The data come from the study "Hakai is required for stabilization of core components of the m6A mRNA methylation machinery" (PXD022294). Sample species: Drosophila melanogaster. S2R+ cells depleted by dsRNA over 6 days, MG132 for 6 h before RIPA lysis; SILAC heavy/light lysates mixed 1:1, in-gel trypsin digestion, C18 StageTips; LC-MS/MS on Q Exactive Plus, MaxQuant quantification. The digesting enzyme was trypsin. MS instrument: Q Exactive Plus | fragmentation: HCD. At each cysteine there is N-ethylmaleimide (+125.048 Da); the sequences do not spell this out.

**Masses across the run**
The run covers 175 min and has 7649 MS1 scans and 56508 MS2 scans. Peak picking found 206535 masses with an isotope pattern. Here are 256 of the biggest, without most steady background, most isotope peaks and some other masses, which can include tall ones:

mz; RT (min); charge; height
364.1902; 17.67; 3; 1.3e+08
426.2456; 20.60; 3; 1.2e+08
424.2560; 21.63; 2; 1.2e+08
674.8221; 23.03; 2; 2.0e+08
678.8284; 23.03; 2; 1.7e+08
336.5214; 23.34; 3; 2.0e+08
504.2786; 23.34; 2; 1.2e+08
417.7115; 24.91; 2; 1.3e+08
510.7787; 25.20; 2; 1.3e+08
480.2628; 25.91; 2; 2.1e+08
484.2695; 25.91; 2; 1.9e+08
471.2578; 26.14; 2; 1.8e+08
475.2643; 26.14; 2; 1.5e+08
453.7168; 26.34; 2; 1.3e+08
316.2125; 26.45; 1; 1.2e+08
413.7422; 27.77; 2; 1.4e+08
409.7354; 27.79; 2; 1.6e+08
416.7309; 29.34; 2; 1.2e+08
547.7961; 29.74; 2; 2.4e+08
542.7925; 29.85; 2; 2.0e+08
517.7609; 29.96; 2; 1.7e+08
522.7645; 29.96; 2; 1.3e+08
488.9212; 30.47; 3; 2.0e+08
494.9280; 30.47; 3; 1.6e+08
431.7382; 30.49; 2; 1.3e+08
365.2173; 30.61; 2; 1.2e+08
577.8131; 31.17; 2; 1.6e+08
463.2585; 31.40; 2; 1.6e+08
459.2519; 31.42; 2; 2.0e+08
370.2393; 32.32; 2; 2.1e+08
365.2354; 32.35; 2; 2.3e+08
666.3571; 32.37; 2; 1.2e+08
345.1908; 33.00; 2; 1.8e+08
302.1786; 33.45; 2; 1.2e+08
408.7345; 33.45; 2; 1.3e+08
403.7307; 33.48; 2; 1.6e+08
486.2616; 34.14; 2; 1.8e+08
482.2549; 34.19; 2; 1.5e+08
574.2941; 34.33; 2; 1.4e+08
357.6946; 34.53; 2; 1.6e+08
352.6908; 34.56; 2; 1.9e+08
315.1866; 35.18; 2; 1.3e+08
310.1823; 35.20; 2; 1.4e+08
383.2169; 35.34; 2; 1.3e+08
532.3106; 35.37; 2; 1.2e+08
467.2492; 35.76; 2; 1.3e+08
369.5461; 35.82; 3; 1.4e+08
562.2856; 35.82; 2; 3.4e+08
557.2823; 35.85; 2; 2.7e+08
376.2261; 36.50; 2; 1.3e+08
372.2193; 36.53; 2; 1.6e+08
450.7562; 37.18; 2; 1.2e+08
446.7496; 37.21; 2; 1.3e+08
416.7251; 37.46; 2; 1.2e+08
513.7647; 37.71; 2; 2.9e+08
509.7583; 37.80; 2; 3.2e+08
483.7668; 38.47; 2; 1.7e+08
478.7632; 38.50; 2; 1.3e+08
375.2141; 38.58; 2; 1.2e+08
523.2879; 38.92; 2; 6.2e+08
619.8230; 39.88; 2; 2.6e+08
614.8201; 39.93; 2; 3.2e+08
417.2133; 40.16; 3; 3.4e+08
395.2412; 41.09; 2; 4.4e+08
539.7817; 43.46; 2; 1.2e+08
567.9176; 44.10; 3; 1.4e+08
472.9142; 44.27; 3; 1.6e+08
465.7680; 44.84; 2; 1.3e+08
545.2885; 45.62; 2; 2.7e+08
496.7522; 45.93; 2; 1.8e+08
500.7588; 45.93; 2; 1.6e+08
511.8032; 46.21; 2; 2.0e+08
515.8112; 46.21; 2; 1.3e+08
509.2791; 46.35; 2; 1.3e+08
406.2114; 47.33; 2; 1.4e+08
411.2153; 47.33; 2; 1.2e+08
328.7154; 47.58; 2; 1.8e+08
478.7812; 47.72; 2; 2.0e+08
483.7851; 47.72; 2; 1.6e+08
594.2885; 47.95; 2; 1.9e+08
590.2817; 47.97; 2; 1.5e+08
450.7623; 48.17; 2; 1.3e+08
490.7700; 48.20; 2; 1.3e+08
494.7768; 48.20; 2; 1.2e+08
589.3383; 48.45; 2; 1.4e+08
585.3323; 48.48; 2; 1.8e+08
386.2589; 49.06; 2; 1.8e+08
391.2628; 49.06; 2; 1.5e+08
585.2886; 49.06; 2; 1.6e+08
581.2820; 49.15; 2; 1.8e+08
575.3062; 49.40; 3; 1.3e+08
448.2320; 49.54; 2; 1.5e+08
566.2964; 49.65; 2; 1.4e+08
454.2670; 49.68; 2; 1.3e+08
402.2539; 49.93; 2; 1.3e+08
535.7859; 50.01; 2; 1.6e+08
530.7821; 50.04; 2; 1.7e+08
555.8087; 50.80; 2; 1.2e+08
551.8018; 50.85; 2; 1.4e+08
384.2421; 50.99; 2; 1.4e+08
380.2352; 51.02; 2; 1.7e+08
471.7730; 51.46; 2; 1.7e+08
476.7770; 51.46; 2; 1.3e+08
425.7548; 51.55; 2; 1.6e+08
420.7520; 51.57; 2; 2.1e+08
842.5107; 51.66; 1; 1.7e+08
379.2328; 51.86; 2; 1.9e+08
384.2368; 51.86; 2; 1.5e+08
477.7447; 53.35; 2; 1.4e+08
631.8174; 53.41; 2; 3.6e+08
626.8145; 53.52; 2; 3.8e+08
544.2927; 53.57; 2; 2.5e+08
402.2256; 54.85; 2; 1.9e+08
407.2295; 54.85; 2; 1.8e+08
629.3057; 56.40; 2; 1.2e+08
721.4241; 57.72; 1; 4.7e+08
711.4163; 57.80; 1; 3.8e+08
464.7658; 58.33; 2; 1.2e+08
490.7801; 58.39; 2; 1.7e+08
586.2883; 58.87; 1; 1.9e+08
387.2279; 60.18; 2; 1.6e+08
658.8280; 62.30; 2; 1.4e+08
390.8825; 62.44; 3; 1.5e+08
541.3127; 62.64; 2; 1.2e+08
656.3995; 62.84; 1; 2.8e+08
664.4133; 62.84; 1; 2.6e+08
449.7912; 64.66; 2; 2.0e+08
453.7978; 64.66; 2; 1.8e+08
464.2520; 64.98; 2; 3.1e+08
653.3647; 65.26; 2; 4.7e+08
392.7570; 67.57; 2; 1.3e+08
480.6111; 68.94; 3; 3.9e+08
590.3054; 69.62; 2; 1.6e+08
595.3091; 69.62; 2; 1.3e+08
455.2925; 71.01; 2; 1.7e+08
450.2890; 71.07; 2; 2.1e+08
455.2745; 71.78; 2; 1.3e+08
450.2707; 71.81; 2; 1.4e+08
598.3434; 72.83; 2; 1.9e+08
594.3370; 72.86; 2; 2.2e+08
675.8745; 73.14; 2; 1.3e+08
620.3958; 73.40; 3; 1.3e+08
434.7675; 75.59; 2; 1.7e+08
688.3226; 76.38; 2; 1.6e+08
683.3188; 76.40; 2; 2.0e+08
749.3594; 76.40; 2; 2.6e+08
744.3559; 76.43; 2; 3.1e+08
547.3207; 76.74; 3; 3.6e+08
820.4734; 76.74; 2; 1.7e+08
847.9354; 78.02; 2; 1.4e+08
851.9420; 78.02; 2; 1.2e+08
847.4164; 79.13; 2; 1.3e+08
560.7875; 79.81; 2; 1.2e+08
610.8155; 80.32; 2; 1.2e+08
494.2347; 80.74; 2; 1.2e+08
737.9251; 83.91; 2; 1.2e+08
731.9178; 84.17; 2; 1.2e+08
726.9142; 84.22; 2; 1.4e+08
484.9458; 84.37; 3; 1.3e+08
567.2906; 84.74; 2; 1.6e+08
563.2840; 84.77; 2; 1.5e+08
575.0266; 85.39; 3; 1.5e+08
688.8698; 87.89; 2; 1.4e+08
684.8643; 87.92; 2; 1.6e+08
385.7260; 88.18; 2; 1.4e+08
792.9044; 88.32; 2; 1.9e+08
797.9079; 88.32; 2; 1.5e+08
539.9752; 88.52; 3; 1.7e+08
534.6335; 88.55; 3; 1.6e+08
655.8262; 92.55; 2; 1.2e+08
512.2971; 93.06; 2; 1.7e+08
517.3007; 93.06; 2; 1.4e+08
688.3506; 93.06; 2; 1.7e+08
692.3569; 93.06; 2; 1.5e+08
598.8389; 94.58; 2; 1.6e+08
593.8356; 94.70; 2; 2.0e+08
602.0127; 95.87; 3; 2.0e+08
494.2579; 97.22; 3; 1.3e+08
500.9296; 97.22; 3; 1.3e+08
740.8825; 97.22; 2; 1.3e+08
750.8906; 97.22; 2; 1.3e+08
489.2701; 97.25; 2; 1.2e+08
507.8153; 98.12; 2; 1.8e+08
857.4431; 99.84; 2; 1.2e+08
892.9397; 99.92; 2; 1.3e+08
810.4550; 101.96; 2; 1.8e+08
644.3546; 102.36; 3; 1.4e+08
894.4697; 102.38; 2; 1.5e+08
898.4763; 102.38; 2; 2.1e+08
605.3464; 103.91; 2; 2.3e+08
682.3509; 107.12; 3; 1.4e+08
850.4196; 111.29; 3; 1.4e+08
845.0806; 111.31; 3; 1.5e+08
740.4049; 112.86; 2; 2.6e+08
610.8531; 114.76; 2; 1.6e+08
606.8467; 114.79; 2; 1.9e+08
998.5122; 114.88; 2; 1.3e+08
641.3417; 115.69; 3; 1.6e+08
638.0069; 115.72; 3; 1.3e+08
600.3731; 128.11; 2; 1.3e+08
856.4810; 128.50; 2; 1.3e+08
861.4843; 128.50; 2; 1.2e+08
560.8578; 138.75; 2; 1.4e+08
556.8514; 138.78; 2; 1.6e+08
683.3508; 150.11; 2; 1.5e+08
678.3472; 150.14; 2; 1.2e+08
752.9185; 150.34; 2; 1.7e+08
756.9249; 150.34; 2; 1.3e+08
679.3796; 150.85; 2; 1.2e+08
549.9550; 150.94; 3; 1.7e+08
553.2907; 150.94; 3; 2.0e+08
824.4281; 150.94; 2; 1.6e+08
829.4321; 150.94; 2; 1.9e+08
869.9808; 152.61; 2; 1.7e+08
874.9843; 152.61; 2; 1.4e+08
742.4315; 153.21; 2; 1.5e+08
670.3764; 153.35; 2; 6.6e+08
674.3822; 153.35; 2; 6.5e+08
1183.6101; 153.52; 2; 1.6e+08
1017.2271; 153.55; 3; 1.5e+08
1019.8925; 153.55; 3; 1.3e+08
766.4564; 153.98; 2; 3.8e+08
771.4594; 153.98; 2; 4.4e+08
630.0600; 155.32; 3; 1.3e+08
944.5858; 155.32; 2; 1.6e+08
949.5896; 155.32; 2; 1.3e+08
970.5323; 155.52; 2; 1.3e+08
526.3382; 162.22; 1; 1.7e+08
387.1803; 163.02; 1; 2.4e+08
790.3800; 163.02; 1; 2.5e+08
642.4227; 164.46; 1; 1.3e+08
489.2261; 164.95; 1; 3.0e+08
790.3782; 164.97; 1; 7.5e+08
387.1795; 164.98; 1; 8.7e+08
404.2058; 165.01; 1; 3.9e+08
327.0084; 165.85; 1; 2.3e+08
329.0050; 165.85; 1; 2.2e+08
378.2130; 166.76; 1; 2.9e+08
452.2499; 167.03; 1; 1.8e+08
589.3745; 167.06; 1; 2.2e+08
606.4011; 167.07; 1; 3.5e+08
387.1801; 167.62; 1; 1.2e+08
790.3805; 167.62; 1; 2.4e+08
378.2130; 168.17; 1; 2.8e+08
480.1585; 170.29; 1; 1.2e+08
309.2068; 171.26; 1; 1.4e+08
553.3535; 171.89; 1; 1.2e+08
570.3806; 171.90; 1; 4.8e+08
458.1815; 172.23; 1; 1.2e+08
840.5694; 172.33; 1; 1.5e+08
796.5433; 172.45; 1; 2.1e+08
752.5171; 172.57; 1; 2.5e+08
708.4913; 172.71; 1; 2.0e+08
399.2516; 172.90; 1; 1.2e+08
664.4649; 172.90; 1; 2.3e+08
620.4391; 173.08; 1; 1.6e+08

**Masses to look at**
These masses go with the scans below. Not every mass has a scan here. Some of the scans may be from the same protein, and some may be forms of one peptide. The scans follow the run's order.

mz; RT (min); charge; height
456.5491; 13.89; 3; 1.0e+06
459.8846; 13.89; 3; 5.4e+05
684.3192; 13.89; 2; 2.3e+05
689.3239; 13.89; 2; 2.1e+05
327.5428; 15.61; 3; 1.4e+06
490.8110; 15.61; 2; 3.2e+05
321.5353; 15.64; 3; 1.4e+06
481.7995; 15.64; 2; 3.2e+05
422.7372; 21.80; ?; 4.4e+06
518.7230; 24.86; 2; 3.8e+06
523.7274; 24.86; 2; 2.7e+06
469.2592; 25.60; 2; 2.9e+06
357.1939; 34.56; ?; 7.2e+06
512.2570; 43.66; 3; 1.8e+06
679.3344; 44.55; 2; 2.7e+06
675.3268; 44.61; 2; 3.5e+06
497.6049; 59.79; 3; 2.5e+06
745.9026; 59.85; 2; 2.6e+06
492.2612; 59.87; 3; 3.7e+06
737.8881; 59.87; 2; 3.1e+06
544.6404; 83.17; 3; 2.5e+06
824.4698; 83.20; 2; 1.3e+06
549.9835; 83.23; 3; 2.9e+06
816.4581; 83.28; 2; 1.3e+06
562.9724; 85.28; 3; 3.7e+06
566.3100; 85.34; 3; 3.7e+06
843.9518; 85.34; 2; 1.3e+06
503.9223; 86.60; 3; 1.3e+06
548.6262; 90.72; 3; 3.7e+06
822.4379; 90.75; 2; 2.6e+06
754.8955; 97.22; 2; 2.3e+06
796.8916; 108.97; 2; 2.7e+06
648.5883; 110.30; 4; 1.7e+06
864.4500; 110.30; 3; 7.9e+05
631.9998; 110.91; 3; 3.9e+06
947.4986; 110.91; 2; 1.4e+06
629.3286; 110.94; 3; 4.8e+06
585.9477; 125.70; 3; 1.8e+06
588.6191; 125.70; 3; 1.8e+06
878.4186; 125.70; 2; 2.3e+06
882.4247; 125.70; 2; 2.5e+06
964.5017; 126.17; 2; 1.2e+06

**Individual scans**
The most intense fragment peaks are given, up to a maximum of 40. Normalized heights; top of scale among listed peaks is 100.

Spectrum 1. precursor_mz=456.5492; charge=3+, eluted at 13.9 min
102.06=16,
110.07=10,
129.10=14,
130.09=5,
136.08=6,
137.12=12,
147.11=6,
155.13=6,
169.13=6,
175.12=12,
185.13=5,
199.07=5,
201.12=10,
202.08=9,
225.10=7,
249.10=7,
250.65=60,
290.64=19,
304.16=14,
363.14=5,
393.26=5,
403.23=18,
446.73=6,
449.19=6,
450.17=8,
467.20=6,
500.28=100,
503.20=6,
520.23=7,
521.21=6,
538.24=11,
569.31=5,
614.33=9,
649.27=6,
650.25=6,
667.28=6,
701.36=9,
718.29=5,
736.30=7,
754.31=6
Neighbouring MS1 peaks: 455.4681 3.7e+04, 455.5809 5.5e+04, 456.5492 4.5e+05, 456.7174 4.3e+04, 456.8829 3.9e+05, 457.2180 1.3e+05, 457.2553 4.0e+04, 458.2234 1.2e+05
Peak identities:
102.06	immonium E
110.07	immonium H
175.12	y1
202.08	NS internal
225.10	b4-H2O^2+
249.10	b2-NH3
250.65	y4^2+
304.16	y2
363.14	b3-NH3
403.23	y3
449.19	b4-H2O
450.17	b4-NH3
467.20	b4
500.28	y4
520.23	b5-H2O
521.21	b5-NH3
538.24	b5
614.33	y5
649.27	b6-H2O
650.25	b6-NH3
667.28	b6
701.36	y6
736.30	b7-H2O
754.31	b7
Interpretation: QHNSAESNPVER - 99%
From: GH05406p (mRpS30, Q9VXP3)

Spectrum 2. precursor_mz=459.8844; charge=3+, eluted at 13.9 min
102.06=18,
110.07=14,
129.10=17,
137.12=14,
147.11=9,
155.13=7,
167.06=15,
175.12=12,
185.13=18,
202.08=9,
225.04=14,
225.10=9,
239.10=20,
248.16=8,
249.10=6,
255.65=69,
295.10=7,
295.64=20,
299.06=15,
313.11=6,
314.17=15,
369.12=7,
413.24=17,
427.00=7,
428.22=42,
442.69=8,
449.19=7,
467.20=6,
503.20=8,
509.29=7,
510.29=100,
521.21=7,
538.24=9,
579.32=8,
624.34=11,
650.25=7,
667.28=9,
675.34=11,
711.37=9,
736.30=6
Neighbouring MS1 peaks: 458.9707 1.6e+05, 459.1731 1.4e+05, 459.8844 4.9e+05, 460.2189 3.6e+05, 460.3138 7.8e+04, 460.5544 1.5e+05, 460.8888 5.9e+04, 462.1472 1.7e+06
Relative to scan 1, this peptide measures about 10.01 Da heavier. The peaks in common include scan 1's b4, b5 and b6. Shifted by that mass, divided by the ion's charge: that scan's y1 to 185.13, y2 to 314.17, y3 to 413.24, y4 to 510.29, y4^2+ to 255.65.
Peak identities:
102.06	immonium E
110.07	immonium H
185.13	y1
202.08	NS internal
225.10	b4-H2O^2+
249.10	b2-NH3
255.65	y4^2+
314.17	y2
413.24	y3
449.19	b4-H2O
467.20	b4
510.29	y4
521.21	b5-NH3
538.24	b5
624.34	y5
650.25	b6-NH3
667.28	b6
711.37	y6
736.30	b7-H2O
Interpretation: QHNSAESNPVER(+10) - 99%
From: GH05406p (mRpS30, Q9VXP3)

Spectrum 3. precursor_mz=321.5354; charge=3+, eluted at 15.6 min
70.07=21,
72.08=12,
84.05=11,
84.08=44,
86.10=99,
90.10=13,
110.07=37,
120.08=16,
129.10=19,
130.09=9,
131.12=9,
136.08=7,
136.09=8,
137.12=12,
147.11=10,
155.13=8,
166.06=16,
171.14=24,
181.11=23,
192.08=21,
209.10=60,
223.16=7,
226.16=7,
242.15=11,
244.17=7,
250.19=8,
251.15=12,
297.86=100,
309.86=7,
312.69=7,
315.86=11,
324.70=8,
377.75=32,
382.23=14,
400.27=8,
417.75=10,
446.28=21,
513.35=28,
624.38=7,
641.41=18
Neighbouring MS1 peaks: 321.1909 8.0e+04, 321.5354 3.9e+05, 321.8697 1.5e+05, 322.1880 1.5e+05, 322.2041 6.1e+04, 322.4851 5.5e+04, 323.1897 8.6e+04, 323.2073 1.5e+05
Peak identities:
70.07	immonium P
84.05	immonium Q-NH3
84.08	immonium K-NH3
86.10	immonium L/I
110.07	immonium H
129.10	y1-H2O
130.09	y1-NH3
147.11	y1
181.11	a2
209.10	b2
223.16	HL-CO internal
226.16	y2-H2O
242.15	LQ internal
244.17	y2
251.15	HL internal
297.86	y7^3+
312.69	y5-NH3^2+
315.86	precursor-NH3^3+
377.75	y6^2+
400.27	y3
446.28	y7^2+
513.35	y4
624.38	y5-NH3
641.41	y5
Interpretation: AHLQIRPK - 99%
From: GH05406p (mRpS30, Q9VXP3)

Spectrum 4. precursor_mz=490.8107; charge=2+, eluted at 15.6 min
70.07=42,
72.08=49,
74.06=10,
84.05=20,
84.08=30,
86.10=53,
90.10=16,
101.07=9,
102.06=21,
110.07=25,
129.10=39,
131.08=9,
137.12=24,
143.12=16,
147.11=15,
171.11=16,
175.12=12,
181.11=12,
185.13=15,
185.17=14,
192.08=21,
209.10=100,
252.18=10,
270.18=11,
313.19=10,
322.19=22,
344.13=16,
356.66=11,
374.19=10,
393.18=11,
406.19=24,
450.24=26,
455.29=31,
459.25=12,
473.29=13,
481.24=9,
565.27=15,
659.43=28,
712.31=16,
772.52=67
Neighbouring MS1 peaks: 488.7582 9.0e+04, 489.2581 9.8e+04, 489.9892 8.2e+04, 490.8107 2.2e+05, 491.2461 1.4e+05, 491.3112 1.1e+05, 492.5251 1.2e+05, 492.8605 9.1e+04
Relative to scan 3, the neutral mass is about 18.02 Da heavier. Shared peaks include scan 3's b2. Shifted by that mass, divided by the ion's charge: that scan's y5 to 659.43, y7^2+ to 455.29.
Peak identities:
70.07	immonium P
84.05	immonium Q-NH3
86.10	immonium L/I
101.07	immonium Q
110.07	immonium H
137.12	y1-H2O
181.11	a2
209.10	b2
252.18	y2
322.19	b3
450.24	b4
455.29	y7^2+
659.43	y5
772.52	y6
Interpretation: AHLQIR(+10)PK(+8) - 99%
From: GH05406p (mRpS30, Q9VXP3)

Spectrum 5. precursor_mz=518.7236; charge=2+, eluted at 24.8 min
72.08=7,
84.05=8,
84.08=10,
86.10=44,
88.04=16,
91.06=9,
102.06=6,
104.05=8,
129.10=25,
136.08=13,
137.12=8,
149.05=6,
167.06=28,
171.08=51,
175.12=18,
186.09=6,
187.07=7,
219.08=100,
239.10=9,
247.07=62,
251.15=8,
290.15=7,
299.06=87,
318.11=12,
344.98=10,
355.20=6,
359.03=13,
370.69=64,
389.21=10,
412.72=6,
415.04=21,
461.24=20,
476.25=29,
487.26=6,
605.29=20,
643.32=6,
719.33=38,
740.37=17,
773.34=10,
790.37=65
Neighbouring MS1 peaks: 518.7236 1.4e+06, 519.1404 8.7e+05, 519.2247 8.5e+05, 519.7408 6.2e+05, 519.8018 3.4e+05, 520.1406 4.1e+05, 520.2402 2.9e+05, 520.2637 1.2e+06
Peak identities:
72.08	immonium V
84.05	immonium E-H2O
88.04	a1
102.06	immonium E
104.05	immonium M
175.12	y1
186.09	AN internal
219.08	a2
247.07	b2
290.15	y2
318.11	b3
389.21	y3
476.25	y4
605.29	y5
719.33	y6
773.34	y7-NH3
790.37	y7
Interpretation: DMANESVDR - 99%
From: GH05406p (mRpS30, Q9VXP3)

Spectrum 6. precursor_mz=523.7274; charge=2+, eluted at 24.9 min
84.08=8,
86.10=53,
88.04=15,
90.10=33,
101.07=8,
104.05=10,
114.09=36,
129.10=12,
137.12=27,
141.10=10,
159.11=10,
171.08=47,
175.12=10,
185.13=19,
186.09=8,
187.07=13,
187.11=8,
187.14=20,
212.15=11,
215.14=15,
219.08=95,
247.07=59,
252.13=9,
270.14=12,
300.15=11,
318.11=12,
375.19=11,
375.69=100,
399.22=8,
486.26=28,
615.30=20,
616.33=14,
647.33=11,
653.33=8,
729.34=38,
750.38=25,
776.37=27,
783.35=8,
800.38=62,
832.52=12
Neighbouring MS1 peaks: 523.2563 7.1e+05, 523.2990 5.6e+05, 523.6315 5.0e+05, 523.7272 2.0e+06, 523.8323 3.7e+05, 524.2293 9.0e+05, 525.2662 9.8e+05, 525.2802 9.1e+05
Against scan 5, this peptide measures about 10.01 Da heavier. Shared peaks include scan 5's b2 and b3. Moved by the same mass: that scan's y1 to 185.13, y2 to 300.15, y3 to 399.22, y4 to 486.26, y5 to 615.30.
Peak identities:
88.04	a1
104.05	immonium M
159.11	SV-CO internal
185.13	y1
186.09	AN internal
187.11	SV internal
219.08	a2
247.07	b2
300.15	y2
318.11	b3
399.22	y3
486.26	y4
615.30	y5
729.34	y6
783.35	y7-NH3
800.38	y7
Interpretation: DMANESVDR(+10) - 99%
From: GH05406p (mRpS30, Q9VXP3)

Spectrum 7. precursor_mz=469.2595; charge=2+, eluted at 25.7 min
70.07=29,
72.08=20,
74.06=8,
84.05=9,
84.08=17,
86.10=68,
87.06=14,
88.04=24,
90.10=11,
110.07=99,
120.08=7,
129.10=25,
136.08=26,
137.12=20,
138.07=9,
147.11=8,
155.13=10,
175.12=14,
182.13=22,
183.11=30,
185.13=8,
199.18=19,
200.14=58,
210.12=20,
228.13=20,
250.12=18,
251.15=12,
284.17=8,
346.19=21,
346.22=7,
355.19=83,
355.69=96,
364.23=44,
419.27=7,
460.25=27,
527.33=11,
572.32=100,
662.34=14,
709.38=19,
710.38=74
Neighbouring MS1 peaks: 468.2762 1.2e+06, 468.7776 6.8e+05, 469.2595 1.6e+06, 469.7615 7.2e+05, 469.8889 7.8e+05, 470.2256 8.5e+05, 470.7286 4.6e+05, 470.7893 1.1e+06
Peak identities:
70.07	immonium P
72.08	immonium V
74.06	immonium T
84.05	immonium E-H2O
137.12	y1-H2O
155.13	y1
200.14	a2
210.12	b2-H2O
228.13	b2
284.17	y2
355.69	y6^2+
460.25	precursor-H2O^2+
710.38	y6
Interpretation: QVPTVEEK(+8) - 30%
From: GH05406p (mRpS30, Q9VXP3), if the peptide is right

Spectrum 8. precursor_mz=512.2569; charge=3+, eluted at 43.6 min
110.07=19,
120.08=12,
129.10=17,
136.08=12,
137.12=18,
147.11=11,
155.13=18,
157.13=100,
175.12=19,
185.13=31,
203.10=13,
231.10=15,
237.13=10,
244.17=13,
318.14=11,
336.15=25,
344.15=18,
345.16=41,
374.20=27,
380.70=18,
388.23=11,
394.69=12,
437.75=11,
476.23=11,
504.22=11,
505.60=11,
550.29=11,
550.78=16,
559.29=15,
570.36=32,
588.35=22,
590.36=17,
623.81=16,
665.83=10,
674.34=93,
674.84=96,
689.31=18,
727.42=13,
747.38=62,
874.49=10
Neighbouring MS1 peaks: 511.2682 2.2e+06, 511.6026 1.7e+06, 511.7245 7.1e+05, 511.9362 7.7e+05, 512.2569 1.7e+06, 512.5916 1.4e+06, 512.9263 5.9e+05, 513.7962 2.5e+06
Peak identities:
110.07	immonium H
129.10	y1-H2O
136.08	immonium Y
147.11	y1
244.17	y2
318.14	PGY internal
336.15	b6-H2O^2+
345.16	b6^2+
374.20	y6^2+
394.69	b7^2+
504.22	PGYW internal
689.31	b6
747.38	y6
Interpretation: HQHATNVPGYWPK - 90%
From: GH05406p (mRpS30, Q9VXP3)

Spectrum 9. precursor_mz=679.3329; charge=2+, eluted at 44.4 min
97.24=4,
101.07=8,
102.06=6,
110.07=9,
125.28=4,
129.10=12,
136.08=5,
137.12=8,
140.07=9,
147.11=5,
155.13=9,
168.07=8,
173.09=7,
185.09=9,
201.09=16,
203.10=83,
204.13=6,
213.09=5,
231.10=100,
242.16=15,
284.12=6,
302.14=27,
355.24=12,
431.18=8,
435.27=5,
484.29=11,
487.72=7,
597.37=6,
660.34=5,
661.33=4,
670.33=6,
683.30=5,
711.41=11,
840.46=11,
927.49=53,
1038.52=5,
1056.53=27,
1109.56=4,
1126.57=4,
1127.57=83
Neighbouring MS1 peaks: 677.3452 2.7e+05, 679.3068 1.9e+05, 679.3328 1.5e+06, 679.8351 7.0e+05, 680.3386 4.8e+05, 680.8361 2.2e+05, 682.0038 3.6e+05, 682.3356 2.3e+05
Peak identities:
102.06	immonium E
137.12	y1-H2O
155.13	y1
173.09	EA-CO internal
201.09	EA internal
203.10	a2
213.09	b2-H2O
231.10	b2
242.16	y2
284.12	b3-H2O
302.14	b3
355.24	y3
431.18	b4
484.29	y4
597.37	y5
670.33	precursor-H2O^2+
711.41	y6
840.46	y7
927.49	y8
1038.52	y9-H2O
1056.53	y9
1109.56	y10-H2O
1127.57	y10
Interpretation: TEAESENLELSK(+8) - 99%
From: GH05406p (mRpS30, Q9VXP3)

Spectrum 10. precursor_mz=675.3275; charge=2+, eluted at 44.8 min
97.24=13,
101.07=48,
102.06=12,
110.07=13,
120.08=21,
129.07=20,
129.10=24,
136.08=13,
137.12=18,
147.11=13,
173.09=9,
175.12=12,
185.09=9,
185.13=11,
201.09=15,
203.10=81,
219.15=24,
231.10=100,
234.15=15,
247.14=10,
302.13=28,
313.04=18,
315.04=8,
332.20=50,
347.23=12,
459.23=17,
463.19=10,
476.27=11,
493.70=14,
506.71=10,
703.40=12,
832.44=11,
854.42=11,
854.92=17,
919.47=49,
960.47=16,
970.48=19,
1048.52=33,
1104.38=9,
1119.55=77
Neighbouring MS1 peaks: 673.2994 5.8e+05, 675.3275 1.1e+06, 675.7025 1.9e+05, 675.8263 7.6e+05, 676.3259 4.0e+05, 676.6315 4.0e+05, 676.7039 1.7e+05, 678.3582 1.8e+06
Against scan 9, this peptide measures about 8.01 Da lighter. Recurring here: scan 9's b2 and b3. Shifted by that mass: that scan's y1 to 147.11, y2 to 234.15, y3 to 347.23, y4 to 476.27, y6 to 703.40.
Peak identities:
102.06	immonium E
129.10	y1-H2O
147.11	y1
173.09	EA-CO internal
201.09	EA internal
203.10	a2
231.10	b2
234.15	y2
302.13	b3
347.23	y3
476.27	y4
703.40	y6
832.44	y7
919.47	y8
1048.52	y9
1119.55	y10
Interpretation: TEAESENLELSK - 99%
From: GH05406p (mRpS30, Q9VXP3)

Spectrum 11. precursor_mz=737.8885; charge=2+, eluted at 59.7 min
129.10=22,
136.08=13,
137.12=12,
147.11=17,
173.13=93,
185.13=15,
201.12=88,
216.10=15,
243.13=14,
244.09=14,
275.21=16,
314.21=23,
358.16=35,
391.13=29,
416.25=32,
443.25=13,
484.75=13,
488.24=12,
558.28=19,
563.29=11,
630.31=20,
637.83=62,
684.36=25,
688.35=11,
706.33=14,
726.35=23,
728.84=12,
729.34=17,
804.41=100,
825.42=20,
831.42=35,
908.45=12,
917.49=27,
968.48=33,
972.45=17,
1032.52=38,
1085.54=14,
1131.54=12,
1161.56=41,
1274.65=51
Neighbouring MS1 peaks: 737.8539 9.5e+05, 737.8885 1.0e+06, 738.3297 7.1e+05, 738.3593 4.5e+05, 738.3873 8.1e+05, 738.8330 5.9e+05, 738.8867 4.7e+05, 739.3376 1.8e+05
Peak identities:
129.10	y1-H2O
147.11	y1
173.13	a2
201.12	b2
243.13	LE internal
275.21	y2
314.21	b3
358.16	LED internal
443.25	b4
558.28	b5
637.83	y11^2+
804.41	y7
917.49	y8
1032.52	y9
1085.54	b10
1161.56	y10
1274.65	y11
Interpretation: TVLEDLPSETDKK - 99%
From: GH05406p (mRpS30, Q9VXP3)

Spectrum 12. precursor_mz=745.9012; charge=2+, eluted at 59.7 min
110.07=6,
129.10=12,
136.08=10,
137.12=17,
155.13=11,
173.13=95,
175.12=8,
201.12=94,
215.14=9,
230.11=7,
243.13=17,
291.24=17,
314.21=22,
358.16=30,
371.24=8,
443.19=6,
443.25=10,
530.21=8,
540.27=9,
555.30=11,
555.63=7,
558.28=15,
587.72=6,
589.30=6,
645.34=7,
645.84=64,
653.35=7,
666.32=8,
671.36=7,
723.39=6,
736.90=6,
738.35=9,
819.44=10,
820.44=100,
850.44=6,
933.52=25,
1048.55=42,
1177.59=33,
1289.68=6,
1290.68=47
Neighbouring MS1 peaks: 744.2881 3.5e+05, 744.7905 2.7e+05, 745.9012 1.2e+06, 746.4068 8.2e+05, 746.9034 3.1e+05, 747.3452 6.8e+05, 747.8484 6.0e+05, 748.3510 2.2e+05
Compared with scan 11, the neutral mass is about 16.03 Da heavier. Shared peaks include scan 11's b2, b3, b4 and b5. Moved by the same mass: scan 11's y2 to 291.24, y7 to 820.44, y8 to 933.52, y9 to 1048.55, y10 to 1177.59.
Peak identities:
137.12	y1-H2O
155.13	y1
173.13	a2
201.12	b2
215.14	LE-CO internal
243.13	LE internal
291.24	y2
314.21	b3
358.16	LED internal
443.25	b4
530.21	PSETD internal
540.27	b5-H2O
558.28	b5
589.30	y10^2+
645.84	y11^2+
653.35	b6-H2O
666.32	PSETDK(+8) internal
671.36	b6
723.39	y6
736.90	precursor-H2O^2+
820.44	y7
933.52	y8
1048.55	y9
1177.59	y10
1290.68	y11
Interpretation: TVLEDLPSETDK(+8)K(+8) - 99%
From: GH05406p (mRpS30, Q9VXP3)

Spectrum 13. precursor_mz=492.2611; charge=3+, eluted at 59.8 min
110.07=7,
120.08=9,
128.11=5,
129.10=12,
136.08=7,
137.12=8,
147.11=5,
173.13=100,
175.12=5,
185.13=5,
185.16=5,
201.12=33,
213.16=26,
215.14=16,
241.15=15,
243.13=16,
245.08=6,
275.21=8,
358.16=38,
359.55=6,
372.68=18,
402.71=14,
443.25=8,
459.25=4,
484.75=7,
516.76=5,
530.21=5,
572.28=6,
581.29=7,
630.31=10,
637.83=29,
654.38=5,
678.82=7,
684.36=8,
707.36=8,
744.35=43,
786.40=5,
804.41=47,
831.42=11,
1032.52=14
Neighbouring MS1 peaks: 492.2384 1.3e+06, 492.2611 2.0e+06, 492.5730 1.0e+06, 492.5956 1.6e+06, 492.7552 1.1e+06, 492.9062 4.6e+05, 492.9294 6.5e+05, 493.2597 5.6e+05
The same neutral mass as scan 11, in a different charge state and at about the same time. Shared peaks include that scan's b2, b4, y1, y2, y7, y9 and y11^2+.
Peak identities:
129.10	y1-H2O
147.11	y1
173.13	a2
185.16	VL-CO internal
201.12	b2
213.16	VL internal
215.14	LE-CO internal
243.13	LE internal
245.08	ED internal
275.21	y2
358.16	LED internal
402.71	y7^2+
443.25	b4
459.25	y8^2+
516.76	y9^2+
530.21	PSETD internal
572.28	y10-H2O^2+
581.29	y10^2+
637.83	y11^2+
707.36	y6
786.40	y7-H2O
804.41	y7
1032.52	y9
Interpretation: TVLEDLPSETDKK - 99%
From: GH05406p (mRpS30, Q9VXP3)

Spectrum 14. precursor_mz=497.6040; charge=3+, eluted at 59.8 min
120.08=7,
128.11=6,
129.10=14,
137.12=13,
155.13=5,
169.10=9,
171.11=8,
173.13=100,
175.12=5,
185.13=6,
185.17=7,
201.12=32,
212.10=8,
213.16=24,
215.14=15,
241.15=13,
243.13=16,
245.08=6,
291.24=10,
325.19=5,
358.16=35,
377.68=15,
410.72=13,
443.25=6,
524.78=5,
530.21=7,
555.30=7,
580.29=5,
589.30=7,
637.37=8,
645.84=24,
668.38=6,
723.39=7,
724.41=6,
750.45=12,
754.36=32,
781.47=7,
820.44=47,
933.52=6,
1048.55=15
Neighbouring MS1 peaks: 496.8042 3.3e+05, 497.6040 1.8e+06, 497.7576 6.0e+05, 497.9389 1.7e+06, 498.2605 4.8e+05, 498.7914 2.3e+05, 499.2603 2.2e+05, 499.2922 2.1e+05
Same neutral mass as scan 12, in a different charge state and at about the same time. Shared peaks include scan 12's y1, y2, y6, y7, y8, y9, y10^2+ and y11^2+.
Peak identities:
137.12	y1-H2O
155.13	y1
173.13	a2
185.17	VL-CO internal
201.12	b2
213.16	VL internal
215.14	LE-CO internal
243.13	LE internal
245.08	ED internal
291.24	y2
358.16	LED internal
410.72	y7^2+
443.25	b4
524.78	y9^2+
530.21	PSETD internal
580.29	y10-H2O^2+
589.30	y10^2+
645.84	y11^2+
723.39	y6
820.44	y7
933.52	y8
1048.55	y9
Interpretation: TVLEDLPSETDK(+8)K(+8) - 99%
From: GH05406p (mRpS30, Q9VXP3)

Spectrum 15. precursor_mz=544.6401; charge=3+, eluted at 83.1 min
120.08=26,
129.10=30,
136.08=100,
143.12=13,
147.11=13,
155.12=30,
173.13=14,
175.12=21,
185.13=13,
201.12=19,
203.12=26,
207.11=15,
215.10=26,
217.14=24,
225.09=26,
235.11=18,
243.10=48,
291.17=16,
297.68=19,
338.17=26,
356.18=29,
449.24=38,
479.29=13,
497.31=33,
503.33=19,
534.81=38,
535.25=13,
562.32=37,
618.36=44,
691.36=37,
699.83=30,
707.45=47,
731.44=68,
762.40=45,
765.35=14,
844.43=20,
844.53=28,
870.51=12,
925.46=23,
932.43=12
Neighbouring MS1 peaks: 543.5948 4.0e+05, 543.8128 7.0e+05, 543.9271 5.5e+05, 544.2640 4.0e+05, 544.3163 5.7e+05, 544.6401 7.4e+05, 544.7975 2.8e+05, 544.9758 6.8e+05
Peak identities:
129.10	y1-H2O
136.08	immonium Y
147.11	y1
291.17	y3
297.68	b6^2+
449.24	y5
479.29	b5-H2O
497.31	b5
562.32	y6
691.36	y7
707.45	b7
762.40	y8
870.51	b8
925.46	y9
Interpretation: GTKPLPLYAEISASGK - 99%
From: GH05406p (mRpS30, Q9VXP3)

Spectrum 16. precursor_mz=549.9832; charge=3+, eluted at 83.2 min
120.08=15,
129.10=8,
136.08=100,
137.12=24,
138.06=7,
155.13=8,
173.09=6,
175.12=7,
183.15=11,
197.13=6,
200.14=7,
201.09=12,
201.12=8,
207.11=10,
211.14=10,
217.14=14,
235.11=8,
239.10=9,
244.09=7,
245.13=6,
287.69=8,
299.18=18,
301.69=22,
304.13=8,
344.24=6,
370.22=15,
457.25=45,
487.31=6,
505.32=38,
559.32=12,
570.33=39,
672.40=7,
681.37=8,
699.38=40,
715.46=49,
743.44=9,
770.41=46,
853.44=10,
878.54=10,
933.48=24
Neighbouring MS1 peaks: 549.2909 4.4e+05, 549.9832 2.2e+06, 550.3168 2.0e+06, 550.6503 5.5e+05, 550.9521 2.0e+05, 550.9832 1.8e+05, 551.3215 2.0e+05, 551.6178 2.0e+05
Peak identities:
136.08	immonium Y
137.12	y1-H2O
155.13	y1
173.09	AE-CO internal
183.15	PL-CO internal
201.09	AE internal
201.12	IS internal
207.11	YA-CO internal
211.14	PL internal
235.11	YA internal
299.18	y3
301.69	b6^2+
370.22	y4
457.25	y5
487.31	b5-H2O
505.32	b5
570.33	y6
681.37	y7-H2O
699.38	y7
715.46	b7
770.41	y8
933.48	y9
Interpretation: GTK(+8)PLPLYAEISASGK(+8) - 99%
From: GH05406p (mRpS30, Q9VXP3)

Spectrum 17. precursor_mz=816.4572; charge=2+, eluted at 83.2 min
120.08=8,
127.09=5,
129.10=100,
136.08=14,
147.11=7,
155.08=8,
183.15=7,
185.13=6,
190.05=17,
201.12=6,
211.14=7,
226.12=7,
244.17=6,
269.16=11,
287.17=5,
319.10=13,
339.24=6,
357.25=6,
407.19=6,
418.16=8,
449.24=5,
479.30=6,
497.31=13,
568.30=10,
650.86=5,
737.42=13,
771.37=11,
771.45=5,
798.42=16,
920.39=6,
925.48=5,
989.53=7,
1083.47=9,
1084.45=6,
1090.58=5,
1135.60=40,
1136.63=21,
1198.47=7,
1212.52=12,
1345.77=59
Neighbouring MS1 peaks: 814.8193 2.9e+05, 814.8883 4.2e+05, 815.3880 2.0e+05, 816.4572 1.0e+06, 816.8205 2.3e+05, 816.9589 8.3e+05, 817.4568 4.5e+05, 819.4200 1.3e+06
The same neutral mass as scan 15, in a different charge state and at about the same time. Shared peaks include scan 15's b5, y1 and y5.
Peak identities:
129.10	y1-H2O
136.08	immonium Y
147.11	y1
269.16	b3-H2O
287.17	b3
339.24	KPL internal
449.24	y5
479.30	b5-H2O
497.31	b5
568.30	y11^2+
737.42	y14^2+
1135.60	y11
Interpretation: GTKPLPLYAEISASGK - 90%
From: GH05406p (mRpS30, Q9VXP3)

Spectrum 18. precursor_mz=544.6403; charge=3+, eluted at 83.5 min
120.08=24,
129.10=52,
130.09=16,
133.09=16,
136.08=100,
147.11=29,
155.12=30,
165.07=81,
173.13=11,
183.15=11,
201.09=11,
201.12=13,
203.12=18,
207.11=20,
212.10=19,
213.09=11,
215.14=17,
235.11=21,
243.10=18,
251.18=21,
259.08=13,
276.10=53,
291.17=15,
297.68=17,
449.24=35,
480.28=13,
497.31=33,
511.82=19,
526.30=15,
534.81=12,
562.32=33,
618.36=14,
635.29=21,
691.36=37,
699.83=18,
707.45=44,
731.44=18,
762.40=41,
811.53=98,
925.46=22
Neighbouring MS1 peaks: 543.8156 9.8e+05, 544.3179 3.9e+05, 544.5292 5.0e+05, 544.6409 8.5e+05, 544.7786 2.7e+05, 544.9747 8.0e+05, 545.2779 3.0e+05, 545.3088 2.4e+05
The same precursor as scan 15 and at about the same time. Recurring here: that scan's b7, y1, y3, y5, y6, y7, y8 and y9.
Peak identities:
129.10	y1-H2O
130.09	y1-NH3
136.08	immonium Y
147.11	y1
291.17	y3
297.68	b6^2+
449.24	y5
480.28	b5-NH3
497.31	b5
562.32	y6
691.36	y7
707.45	b7
762.40	y8
925.46	y9
Interpretation: GTKPLPLYAEISASGK - 99%
From: GH05406p (mRpS30, Q9VXP3)

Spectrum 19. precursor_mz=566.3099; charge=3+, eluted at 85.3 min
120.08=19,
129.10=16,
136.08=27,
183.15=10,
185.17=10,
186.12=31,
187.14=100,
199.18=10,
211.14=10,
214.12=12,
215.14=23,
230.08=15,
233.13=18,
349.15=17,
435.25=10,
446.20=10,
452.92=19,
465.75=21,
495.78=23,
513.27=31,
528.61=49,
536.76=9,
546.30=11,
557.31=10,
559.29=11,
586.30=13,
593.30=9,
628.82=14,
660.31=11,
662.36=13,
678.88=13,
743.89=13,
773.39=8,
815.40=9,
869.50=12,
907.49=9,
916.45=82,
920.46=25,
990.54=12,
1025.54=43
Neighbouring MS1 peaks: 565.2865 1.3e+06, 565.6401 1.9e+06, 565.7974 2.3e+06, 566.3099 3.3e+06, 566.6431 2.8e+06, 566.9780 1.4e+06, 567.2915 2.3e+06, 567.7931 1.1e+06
Peak identities:
136.08	immonium Y
183.15	a2
211.14	b2
349.15	YNA internal
446.20	PYNA internal
513.27	y8^2+
528.61	y13^3+
559.29	b5
586.30	y4
662.36	y11^2+
743.89	y12^2+
815.40	y6
1025.54	y8
Interpretation: IPYNALPLTQHYTR(+10) - 85%
From: GH05406p (mRpS30, Q9VXP3)

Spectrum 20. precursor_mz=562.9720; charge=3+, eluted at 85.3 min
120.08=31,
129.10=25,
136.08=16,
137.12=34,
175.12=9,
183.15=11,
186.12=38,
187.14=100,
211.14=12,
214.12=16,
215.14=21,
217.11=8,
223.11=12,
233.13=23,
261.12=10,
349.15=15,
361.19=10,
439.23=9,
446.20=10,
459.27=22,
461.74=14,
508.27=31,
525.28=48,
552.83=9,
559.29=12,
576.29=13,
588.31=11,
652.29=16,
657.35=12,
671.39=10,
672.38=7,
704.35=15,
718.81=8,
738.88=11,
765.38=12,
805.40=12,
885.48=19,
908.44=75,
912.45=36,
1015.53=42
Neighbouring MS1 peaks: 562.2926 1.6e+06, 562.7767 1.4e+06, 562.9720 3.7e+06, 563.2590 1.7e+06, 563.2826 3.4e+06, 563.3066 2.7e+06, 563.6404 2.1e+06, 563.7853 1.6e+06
Relative to scan 19, this peptide measures about 10.01 Da lighter. The peaks in common include that scan's b2 and b5. Shifted by that mass, divided by the ion's charge: that scan's y4 to 576.29, y6 to 805.40, y8 to 1015.53, y8^2+ to 508.27, y11^2+ to 657.35.
Peak identities:
136.08	immonium Y
175.12	y1
183.15	a2
211.14	b2
349.15	YNA internal
439.23	y3
446.20	PYNA internal
508.27	y8^2+
525.28	y13^3+
559.29	b5
576.29	y4
657.35	y11^2+
672.38	b6
704.35	y5
738.88	y12^2+
805.40	y6
1015.53	y8
Interpretation: IPYNALPLTQHYTR - 99%
From: GH05406p (mRpS30, Q9VXP3)
Another precursor seems to contribute: NVFIAGDDFK (2+, m/z 563.28): b2 214.12, b3 361.19, y6 652.29, y7 765.38, y8 912.45

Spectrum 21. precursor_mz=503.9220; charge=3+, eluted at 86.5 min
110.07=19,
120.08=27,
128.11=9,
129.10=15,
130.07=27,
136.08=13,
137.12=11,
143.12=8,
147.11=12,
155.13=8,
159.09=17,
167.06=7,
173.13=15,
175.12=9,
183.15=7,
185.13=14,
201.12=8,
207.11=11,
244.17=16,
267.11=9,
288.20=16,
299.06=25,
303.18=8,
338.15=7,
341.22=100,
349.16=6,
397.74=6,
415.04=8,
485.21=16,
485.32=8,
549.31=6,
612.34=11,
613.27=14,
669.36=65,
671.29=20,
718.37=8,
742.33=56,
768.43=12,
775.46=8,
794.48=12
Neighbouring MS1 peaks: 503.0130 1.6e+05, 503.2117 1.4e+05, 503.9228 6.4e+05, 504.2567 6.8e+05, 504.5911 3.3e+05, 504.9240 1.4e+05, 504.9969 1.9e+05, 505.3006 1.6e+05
Peak identities:
110.07	immonium H
120.08	immonium F
129.10	y1-H2O
147.11	y1
159.09	immonium W
244.17	y2
267.11	b2
338.15	b3
341.22	y3
485.21	b4
612.34	y6
669.36	y7
671.29	b5
742.33	b6
768.43	y8
Interpretation: HEAFWAVGGVDPPK - 99%
From: GH05406p (mRpS30, Q9VXP3)

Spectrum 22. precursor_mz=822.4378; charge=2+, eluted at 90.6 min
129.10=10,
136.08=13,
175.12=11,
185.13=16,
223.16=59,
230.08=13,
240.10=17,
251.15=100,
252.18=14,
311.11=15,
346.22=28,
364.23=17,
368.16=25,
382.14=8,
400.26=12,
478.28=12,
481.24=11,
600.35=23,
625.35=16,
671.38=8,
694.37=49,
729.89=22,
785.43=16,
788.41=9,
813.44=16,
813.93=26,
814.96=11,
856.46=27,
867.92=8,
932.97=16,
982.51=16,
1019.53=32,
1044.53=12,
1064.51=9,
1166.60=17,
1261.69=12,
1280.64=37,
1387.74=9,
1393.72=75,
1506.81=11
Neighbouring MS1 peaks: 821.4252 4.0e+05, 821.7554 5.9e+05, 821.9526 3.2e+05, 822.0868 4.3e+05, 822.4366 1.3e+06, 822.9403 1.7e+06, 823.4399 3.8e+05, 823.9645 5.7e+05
Peak identities:
136.08	immonium Y
175.12	y1
223.16	a2
251.15	b2
346.22	b3-H2O
364.23	b3
478.28	b4
600.35	y5
625.35	b5
671.38	y6
785.43	y7
788.41	b6
813.44	precursor-H2O^2+
813.93	precursor-NH3^2+
856.46	y8
1019.53	y9
1044.53	b9
1166.60	y10
1280.64	y11
1393.72	y12
1506.81	y13
Interpretation: HLLNFYANAPSIQR - 99%
From: GH05406p (mRpS30, Q9VXP3)

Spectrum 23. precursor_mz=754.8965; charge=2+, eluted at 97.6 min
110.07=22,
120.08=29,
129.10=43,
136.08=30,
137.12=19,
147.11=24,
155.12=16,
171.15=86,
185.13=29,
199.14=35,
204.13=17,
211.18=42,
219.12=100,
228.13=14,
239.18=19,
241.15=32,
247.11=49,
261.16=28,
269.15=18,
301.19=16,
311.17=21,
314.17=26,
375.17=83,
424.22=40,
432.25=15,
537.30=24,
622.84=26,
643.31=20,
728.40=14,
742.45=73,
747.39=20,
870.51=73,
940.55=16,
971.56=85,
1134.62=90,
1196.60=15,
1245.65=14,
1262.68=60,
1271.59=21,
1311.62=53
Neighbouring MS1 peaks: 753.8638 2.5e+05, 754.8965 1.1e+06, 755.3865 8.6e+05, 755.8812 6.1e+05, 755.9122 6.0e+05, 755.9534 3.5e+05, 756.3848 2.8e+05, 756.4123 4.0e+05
Peak identities:
136.08	immonium Y
185.13	y1
219.12	a2
228.13	VQ internal
247.11	b2
311.17	b3-CH4SO
375.17	b3
622.84	y11-H2O^2+
742.45	y6
870.51	y8
971.56	y9
1134.62	y10
1245.65	y11-NH3
1262.68	y11
Interpretation: M(ox)VQYTGAPYLALR(+10) - 99%
From: GH05406p (mRpS30, Q9VXP3)

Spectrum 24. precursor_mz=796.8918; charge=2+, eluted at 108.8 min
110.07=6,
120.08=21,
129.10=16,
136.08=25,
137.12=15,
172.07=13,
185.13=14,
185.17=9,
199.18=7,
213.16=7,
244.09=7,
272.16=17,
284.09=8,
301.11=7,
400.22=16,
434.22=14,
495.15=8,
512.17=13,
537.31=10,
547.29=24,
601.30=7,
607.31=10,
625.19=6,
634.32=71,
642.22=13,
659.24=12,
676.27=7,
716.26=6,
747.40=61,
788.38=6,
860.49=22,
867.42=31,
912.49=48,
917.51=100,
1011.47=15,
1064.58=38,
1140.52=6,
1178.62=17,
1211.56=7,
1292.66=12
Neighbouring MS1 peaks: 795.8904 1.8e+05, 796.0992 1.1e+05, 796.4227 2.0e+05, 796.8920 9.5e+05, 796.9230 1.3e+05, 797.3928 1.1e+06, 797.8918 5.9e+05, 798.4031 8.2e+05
Peak identities:
120.08	immonium F
172.07	b2
185.13	y1
244.09	NE internal
272.16	y2
284.09	b3-NH3
301.11	b3
400.22	y3
512.17	b5-NH3
547.29	y4
634.32	y5
659.24	b6-NH3
676.27	b6
716.26	b7-NH3
747.40	y6
788.38	precursor-NH3^2+
860.49	y7
917.51	y8
1064.58	y9
1178.62	y10
1292.66	y11
Interpretation: GNENNFGLLSFQSR(+10) - 99%
From: GH05406p (mRpS30, Q9VXP3)

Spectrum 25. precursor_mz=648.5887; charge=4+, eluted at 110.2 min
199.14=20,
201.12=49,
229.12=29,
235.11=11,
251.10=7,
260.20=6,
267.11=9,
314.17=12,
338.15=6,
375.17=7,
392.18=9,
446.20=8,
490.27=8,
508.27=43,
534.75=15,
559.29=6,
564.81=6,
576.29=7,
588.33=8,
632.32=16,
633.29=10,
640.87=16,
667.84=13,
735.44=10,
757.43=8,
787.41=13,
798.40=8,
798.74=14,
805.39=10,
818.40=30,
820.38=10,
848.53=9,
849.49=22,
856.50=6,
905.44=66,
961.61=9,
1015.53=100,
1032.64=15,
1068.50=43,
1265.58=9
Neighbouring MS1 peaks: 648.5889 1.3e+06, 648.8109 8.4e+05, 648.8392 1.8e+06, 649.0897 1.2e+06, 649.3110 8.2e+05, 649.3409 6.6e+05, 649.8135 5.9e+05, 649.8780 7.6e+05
Relative to scan 20, the neutral mass is about 904.43 Da heavier. The peaks in common include scan 20's y4, y6, y8 and y8^2+.
Peak identities:
199.14	b2
314.17	b3
375.17	PYN internal
446.20	PYNA internal
508.27	y8^2+
559.29	PYNAL internal
564.81	y9^2+
576.29	y4
787.41	y13^2+
798.40	y20^3+
798.74	y20^3+ iso1
805.39	y6
905.44	b8
1015.53	y8
Interpretation: VVDFNDSKIPYNALPLTQHYTR - 90%
From: GH05406p (mRpS30, Q9VXP3)

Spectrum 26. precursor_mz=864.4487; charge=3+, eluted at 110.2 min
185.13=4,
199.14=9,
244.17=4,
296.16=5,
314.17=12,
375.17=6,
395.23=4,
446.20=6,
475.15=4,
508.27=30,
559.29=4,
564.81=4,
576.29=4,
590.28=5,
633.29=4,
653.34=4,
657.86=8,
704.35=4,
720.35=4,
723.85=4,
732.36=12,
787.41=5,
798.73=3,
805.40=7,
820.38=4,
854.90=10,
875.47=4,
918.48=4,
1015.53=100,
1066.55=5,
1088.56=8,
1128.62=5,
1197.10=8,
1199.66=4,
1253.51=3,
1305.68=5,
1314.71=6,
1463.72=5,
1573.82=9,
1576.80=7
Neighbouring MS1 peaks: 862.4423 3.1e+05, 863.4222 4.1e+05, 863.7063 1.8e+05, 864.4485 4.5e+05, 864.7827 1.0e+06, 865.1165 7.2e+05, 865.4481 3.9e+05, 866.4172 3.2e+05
The same neutral mass as scan 25, in a different charge state and at about the same time. The peaks in common include scan 25's b2, b3, y4, y6, y8, y8^2+, y9^2+ and y13^2+.
Peak identities:
185.13	AL internal
199.14	b2
296.16	b3-H2O
314.17	b3
375.17	PYN internal
446.20	PYNA internal
508.27	y8^2+
559.29	PYNAL internal
564.81	y9^2+
576.29	y4
704.35	y5
723.85	b13-NH3^2+
732.36	b13^2+
787.41	y13^2+
805.40	y6
918.48	y7
1015.53	y8
1128.62	y9
1197.10	y20^2+
1199.66	y10
1463.72	b13
1573.82	y13
1576.80	b14
Interpretation: VVDFNDSKIPYNALPLTQHYTR - 90%
From: GH05406p (mRpS30, Q9VXP3)

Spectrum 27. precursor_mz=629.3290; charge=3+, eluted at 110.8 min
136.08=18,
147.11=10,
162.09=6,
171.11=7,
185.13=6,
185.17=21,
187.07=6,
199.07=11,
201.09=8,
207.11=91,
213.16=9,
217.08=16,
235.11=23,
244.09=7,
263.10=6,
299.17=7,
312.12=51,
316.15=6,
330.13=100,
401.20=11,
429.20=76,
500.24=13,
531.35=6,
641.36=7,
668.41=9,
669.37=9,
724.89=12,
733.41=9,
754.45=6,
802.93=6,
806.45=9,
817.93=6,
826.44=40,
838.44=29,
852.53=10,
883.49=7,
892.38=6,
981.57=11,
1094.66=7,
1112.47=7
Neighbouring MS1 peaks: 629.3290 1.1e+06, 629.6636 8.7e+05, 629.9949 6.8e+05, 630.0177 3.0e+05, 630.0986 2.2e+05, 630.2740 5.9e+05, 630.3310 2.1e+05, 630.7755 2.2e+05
Peak identities:
147.11	y1
207.11	a2
235.11	b2
531.35	y5
668.41	y6
669.37	y12^2+
724.89	y13-NH3^2+
733.41	y13^2+
817.93	y15-NH3^2+
826.44	y15^2+
852.53	y8
981.57	y9
1094.66	y10
Interpretation: SFGEQDQLEALHSLAIK - 99%
From: GH05406p (mRpS30, Q9VXP3)

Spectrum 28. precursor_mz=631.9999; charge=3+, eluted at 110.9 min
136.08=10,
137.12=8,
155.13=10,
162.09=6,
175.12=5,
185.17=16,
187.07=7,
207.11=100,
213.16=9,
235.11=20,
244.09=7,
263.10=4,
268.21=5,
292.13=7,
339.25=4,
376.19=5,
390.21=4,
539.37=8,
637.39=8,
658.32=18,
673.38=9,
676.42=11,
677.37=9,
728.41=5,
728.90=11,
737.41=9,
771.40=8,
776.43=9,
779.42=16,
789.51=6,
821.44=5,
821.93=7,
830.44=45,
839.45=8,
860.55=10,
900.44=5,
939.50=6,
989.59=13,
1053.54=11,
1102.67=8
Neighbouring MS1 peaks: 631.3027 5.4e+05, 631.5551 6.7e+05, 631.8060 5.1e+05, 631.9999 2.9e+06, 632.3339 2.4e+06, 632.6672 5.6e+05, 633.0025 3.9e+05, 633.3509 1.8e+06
Compared with scan 27, the neutral mass is about 8.01 Da heavier. Shared peaks include that scan's b2. Shifted by that mass: scan 27's y1 to 155.13, y5 to 539.37, y6 to 676.42, y8 to 860.55, y9 to 989.59.
Peak identities:
137.12	y1-H2O
155.13	y1
187.07	GE internal
207.11	a2
235.11	b2
244.09	QD internal
268.21	y2
292.13	b3
339.25	y3
539.37	y5
673.38	y12^2+
676.42	y6
728.41	y13-H2O^2+
728.90	y13-NH3^2+
737.41	y13^2+
789.51	y7
821.44	y15-H2O^2+
821.93	y15-NH3^2+
830.44	y15^2+
860.55	y8
989.59	y9
1102.67	y10
Interpretation: SFGEQDQLEALHSLAIK(+8) - 99%
From: GH05406p (mRpS30, Q9VXP3)

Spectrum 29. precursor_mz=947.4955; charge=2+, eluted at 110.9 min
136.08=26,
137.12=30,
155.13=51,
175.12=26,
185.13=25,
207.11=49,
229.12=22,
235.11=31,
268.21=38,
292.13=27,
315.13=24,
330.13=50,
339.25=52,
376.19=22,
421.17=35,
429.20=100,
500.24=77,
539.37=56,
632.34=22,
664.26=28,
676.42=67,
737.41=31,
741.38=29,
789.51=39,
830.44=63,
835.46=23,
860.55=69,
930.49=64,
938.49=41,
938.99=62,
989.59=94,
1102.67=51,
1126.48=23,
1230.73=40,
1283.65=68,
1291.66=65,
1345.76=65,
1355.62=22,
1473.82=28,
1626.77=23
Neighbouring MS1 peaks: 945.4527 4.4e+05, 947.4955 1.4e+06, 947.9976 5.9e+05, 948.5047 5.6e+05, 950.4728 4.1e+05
Same neutral mass as scan 28, in a different charge state and at about the same time. Shared peaks include scan 28's y5, y6, y7, y8, y9, y10, y13^2+ and y15^2+.
Peak identities:
137.12	y1-H2O
155.13	y1
185.13	AL internal
207.11	a2
235.11	b2
268.21	y2
292.13	b3
315.13	GEQ internal
339.25	y3
421.17	b4
539.37	y5
664.26	b6
676.42	y6
737.41	y13^2+
789.51	y7
830.44	y15^2+
860.55	y8
938.49	precursor-H2O^2+
938.99	precursor-H2O^2+ iso1
989.59	y9
1102.67	y10
1230.73	y11
1345.76	y12
1355.62	b12
1473.82	y13
1626.77	b15
Interpretation: SFGEQDQLEALHSLAIK(+8) - 99%
From: GH05406p (mRpS30, Q9VXP3)

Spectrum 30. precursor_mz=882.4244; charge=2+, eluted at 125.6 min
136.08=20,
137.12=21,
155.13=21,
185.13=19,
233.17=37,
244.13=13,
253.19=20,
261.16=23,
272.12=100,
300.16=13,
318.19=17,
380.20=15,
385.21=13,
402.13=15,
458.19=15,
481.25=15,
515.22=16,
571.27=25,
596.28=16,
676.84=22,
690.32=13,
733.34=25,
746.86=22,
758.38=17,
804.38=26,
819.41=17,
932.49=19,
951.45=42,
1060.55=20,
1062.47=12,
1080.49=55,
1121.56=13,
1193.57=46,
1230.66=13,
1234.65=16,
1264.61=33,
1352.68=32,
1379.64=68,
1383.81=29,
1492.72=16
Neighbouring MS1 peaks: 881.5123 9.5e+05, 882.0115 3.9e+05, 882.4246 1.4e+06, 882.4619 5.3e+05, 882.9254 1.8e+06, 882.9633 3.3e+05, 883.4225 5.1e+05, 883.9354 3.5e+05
Peak identities:
136.08	immonium Y
137.12	y1-H2O
155.13	y1
185.13	AL internal
244.13	a3
272.12	b3
300.16	IDA internal
318.19	y2
385.21	b4
481.25	y3
571.27	b6
596.28	y4
690.32	y11^2+
733.34	y5
746.86	y12^2+
804.38	y6
951.45	y7
1080.49	y8
1193.57	y9
1264.61	y10
1379.64	y11
1492.72	y12
Interpretation: GDVIDALEFAHDYYK(+8) - 99%
From: GH05406p (mRpS30, Q9VXP3)

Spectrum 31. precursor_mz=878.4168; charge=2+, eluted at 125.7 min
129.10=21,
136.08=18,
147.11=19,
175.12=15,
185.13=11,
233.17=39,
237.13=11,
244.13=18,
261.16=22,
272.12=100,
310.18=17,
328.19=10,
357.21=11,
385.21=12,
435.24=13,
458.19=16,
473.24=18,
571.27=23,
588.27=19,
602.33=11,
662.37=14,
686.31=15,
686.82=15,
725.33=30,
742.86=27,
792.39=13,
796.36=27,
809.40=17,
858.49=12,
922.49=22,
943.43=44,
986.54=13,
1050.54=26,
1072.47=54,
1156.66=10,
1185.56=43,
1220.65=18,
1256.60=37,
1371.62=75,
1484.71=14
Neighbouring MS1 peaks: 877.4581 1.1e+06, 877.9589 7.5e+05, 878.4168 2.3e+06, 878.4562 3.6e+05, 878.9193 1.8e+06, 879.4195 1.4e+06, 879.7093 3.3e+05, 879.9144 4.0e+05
Relative to scan 30, this peptide measures about 8.02 Da lighter. Recurring here: that scan's b3, b4 and b6. Shifted by that mass: that scan's y1 to 147.11, y2 to 310.18, y3 to 473.24, y4 to 588.27, y5 to 725.33.
Peak identities:
129.10	y1-H2O
136.08	immonium Y
147.11	y1
185.13	AL internal
244.13	a3
272.12	b3
310.18	y2
328.19	DVI internal
357.21	a4
385.21	b4
473.24	y3
571.27	b6
588.27	y4
686.31	y11^2+
725.33	y5
742.86	y12^2+
792.39	y13^2+
796.36	y6
943.43	y7
1072.47	y8
1185.56	y9
1256.60	y10
1371.62	y11
1484.71	y12
Interpretation: GDVIDALEFAHDYYK - 99%
From: GH05406p (mRpS30, Q9VXP3)
Another precursor seems to contribute: FLSGEGLQLM(ox)NLM(ox)LR (2+, m/z 877.46): y1 175.12, b2 261.16, y3 435.24, y5 662.37, y6 809.40, y7 922.49, y8 1050.54, y10 1220.65

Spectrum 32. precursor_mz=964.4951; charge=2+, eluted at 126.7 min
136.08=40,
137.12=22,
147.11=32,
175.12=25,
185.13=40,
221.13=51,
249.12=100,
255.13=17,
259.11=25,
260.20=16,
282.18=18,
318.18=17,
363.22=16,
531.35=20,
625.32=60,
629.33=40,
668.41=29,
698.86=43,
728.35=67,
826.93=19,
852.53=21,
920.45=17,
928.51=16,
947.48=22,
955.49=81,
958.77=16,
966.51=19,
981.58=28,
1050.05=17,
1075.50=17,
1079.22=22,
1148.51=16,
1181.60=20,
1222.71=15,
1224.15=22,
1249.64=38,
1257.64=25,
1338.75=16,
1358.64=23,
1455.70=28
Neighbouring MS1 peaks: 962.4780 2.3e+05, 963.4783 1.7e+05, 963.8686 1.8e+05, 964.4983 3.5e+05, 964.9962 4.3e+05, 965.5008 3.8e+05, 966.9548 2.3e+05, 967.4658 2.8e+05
Peak identities:
147.11	y1
249.12	a2
259.11	b2-H2O
260.20	y2
531.35	y5
668.41	y6
852.53	y8
955.49	precursor-H2O^2+
1222.71	y11
Interpretation: (ac)-SFGEQDQLEALHSLAIK - 40%
From: GH05406p (mRpS30, Q9VXP3), if the peptide is right

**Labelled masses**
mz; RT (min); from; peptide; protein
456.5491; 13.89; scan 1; QHNSAESNPVER; mRpS30
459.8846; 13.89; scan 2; QHNSAESNPVER(+10); mRpS30
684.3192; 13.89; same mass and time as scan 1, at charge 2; QHNSAESNPVER; mRpS30
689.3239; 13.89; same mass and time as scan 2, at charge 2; QHNSAESNPVER(+10); mRpS30
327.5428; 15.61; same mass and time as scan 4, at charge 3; AHLQIR(+10)PK(+8); mRpS30
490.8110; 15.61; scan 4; AHLQIR(+10)PK(+8); mRpS30
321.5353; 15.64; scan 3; AHLQIRPK; mRpS30
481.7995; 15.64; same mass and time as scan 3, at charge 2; AHLQIRPK; mRpS30
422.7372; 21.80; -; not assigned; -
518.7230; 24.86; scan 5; DMANESVDR; mRpS30
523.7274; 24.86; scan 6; DMANESVDR(+10); mRpS30
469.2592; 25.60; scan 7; QVPTVEEK(+8) (only a guess); mRpS30, if the peptide is right
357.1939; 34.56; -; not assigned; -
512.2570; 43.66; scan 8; HQHATNVPGYWPK; mRpS30
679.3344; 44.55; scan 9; TEAESENLELSK(+8); mRpS30
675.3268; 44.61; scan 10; TEAESENLELSK; mRpS30
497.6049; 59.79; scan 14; TVLEDLPSETDK(+8)K(+8); mRpS30
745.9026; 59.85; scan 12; TVLEDLPSETDK(+8)K(+8); mRpS30
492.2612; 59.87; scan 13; TVLEDLPSETDKK; mRpS30
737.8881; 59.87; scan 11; TVLEDLPSETDKK; mRpS30
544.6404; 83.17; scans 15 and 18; GTKPLPLYAEISASGK; mRpS30
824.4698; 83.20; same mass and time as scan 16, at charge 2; GTK(+8)PLPLYAEISASGK(+8); mRpS30
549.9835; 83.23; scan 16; GTK(+8)PLPLYAEISASGK(+8); mRpS30
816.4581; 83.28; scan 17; GTKPLPLYAEISASGK; mRpS30
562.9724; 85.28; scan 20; IPYNALPLTQHYTR; mRpS30
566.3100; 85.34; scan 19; IPYNALPLTQHYTR(+10); mRpS30
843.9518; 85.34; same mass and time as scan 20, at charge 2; IPYNALPLTQHYTR; mRpS30
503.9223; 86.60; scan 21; HEAFWAVGGVDPPK; mRpS30
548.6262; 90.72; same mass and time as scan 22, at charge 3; HLLNFYANAPSIQR; mRpS30
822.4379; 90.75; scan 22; HLLNFYANAPSIQR; mRpS30
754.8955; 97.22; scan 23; M(ox)VQYTGAPYLALR(+10); mRpS30
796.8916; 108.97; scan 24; GNENNFGLLSFQSR(+10); mRpS30
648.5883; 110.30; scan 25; VVDFNDSKIPYNALPLTQHYTR; mRpS30
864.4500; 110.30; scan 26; VVDFNDSKIPYNALPLTQHYTR; mRpS30
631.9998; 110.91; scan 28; SFGEQDQLEALHSLAIK(+8); mRpS30
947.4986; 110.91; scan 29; SFGEQDQLEALHSLAIK(+8); mRpS30
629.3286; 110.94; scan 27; SFGEQDQLEALHSLAIK; mRpS30
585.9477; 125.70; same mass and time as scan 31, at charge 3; GDVIDALEFAHDYYK; mRpS30
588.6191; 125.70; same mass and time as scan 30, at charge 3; GDVIDALEFAHDYYK(+8); mRpS30
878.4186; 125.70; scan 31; GDVIDALEFAHDYYK; mRpS30
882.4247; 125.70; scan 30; GDVIDALEFAHDYYK(+8); mRpS30
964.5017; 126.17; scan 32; (ac)-SFGEQDQLEALHSLAIK (only a guess); mRpS30, if the peptide is right

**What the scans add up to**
- Scans 1, 2, 3, 4, 5, 6, 8, 9, 10, 11, 12, 13, 14, 15, 16, 17, 18, 19, 20, 21, 22, 23, 24, 25, 26, 27, 28, 29, 30 and 31: 15 peptides of GH05406p (mRpS30, Q9VXP3). These scans cover residues 81-115, 139-153, 158-169, 207-220, 234-255, 265-276, 294-345, 410-425 and 436-449 of its 557 residues. Scans 7 and 32 may belong here too.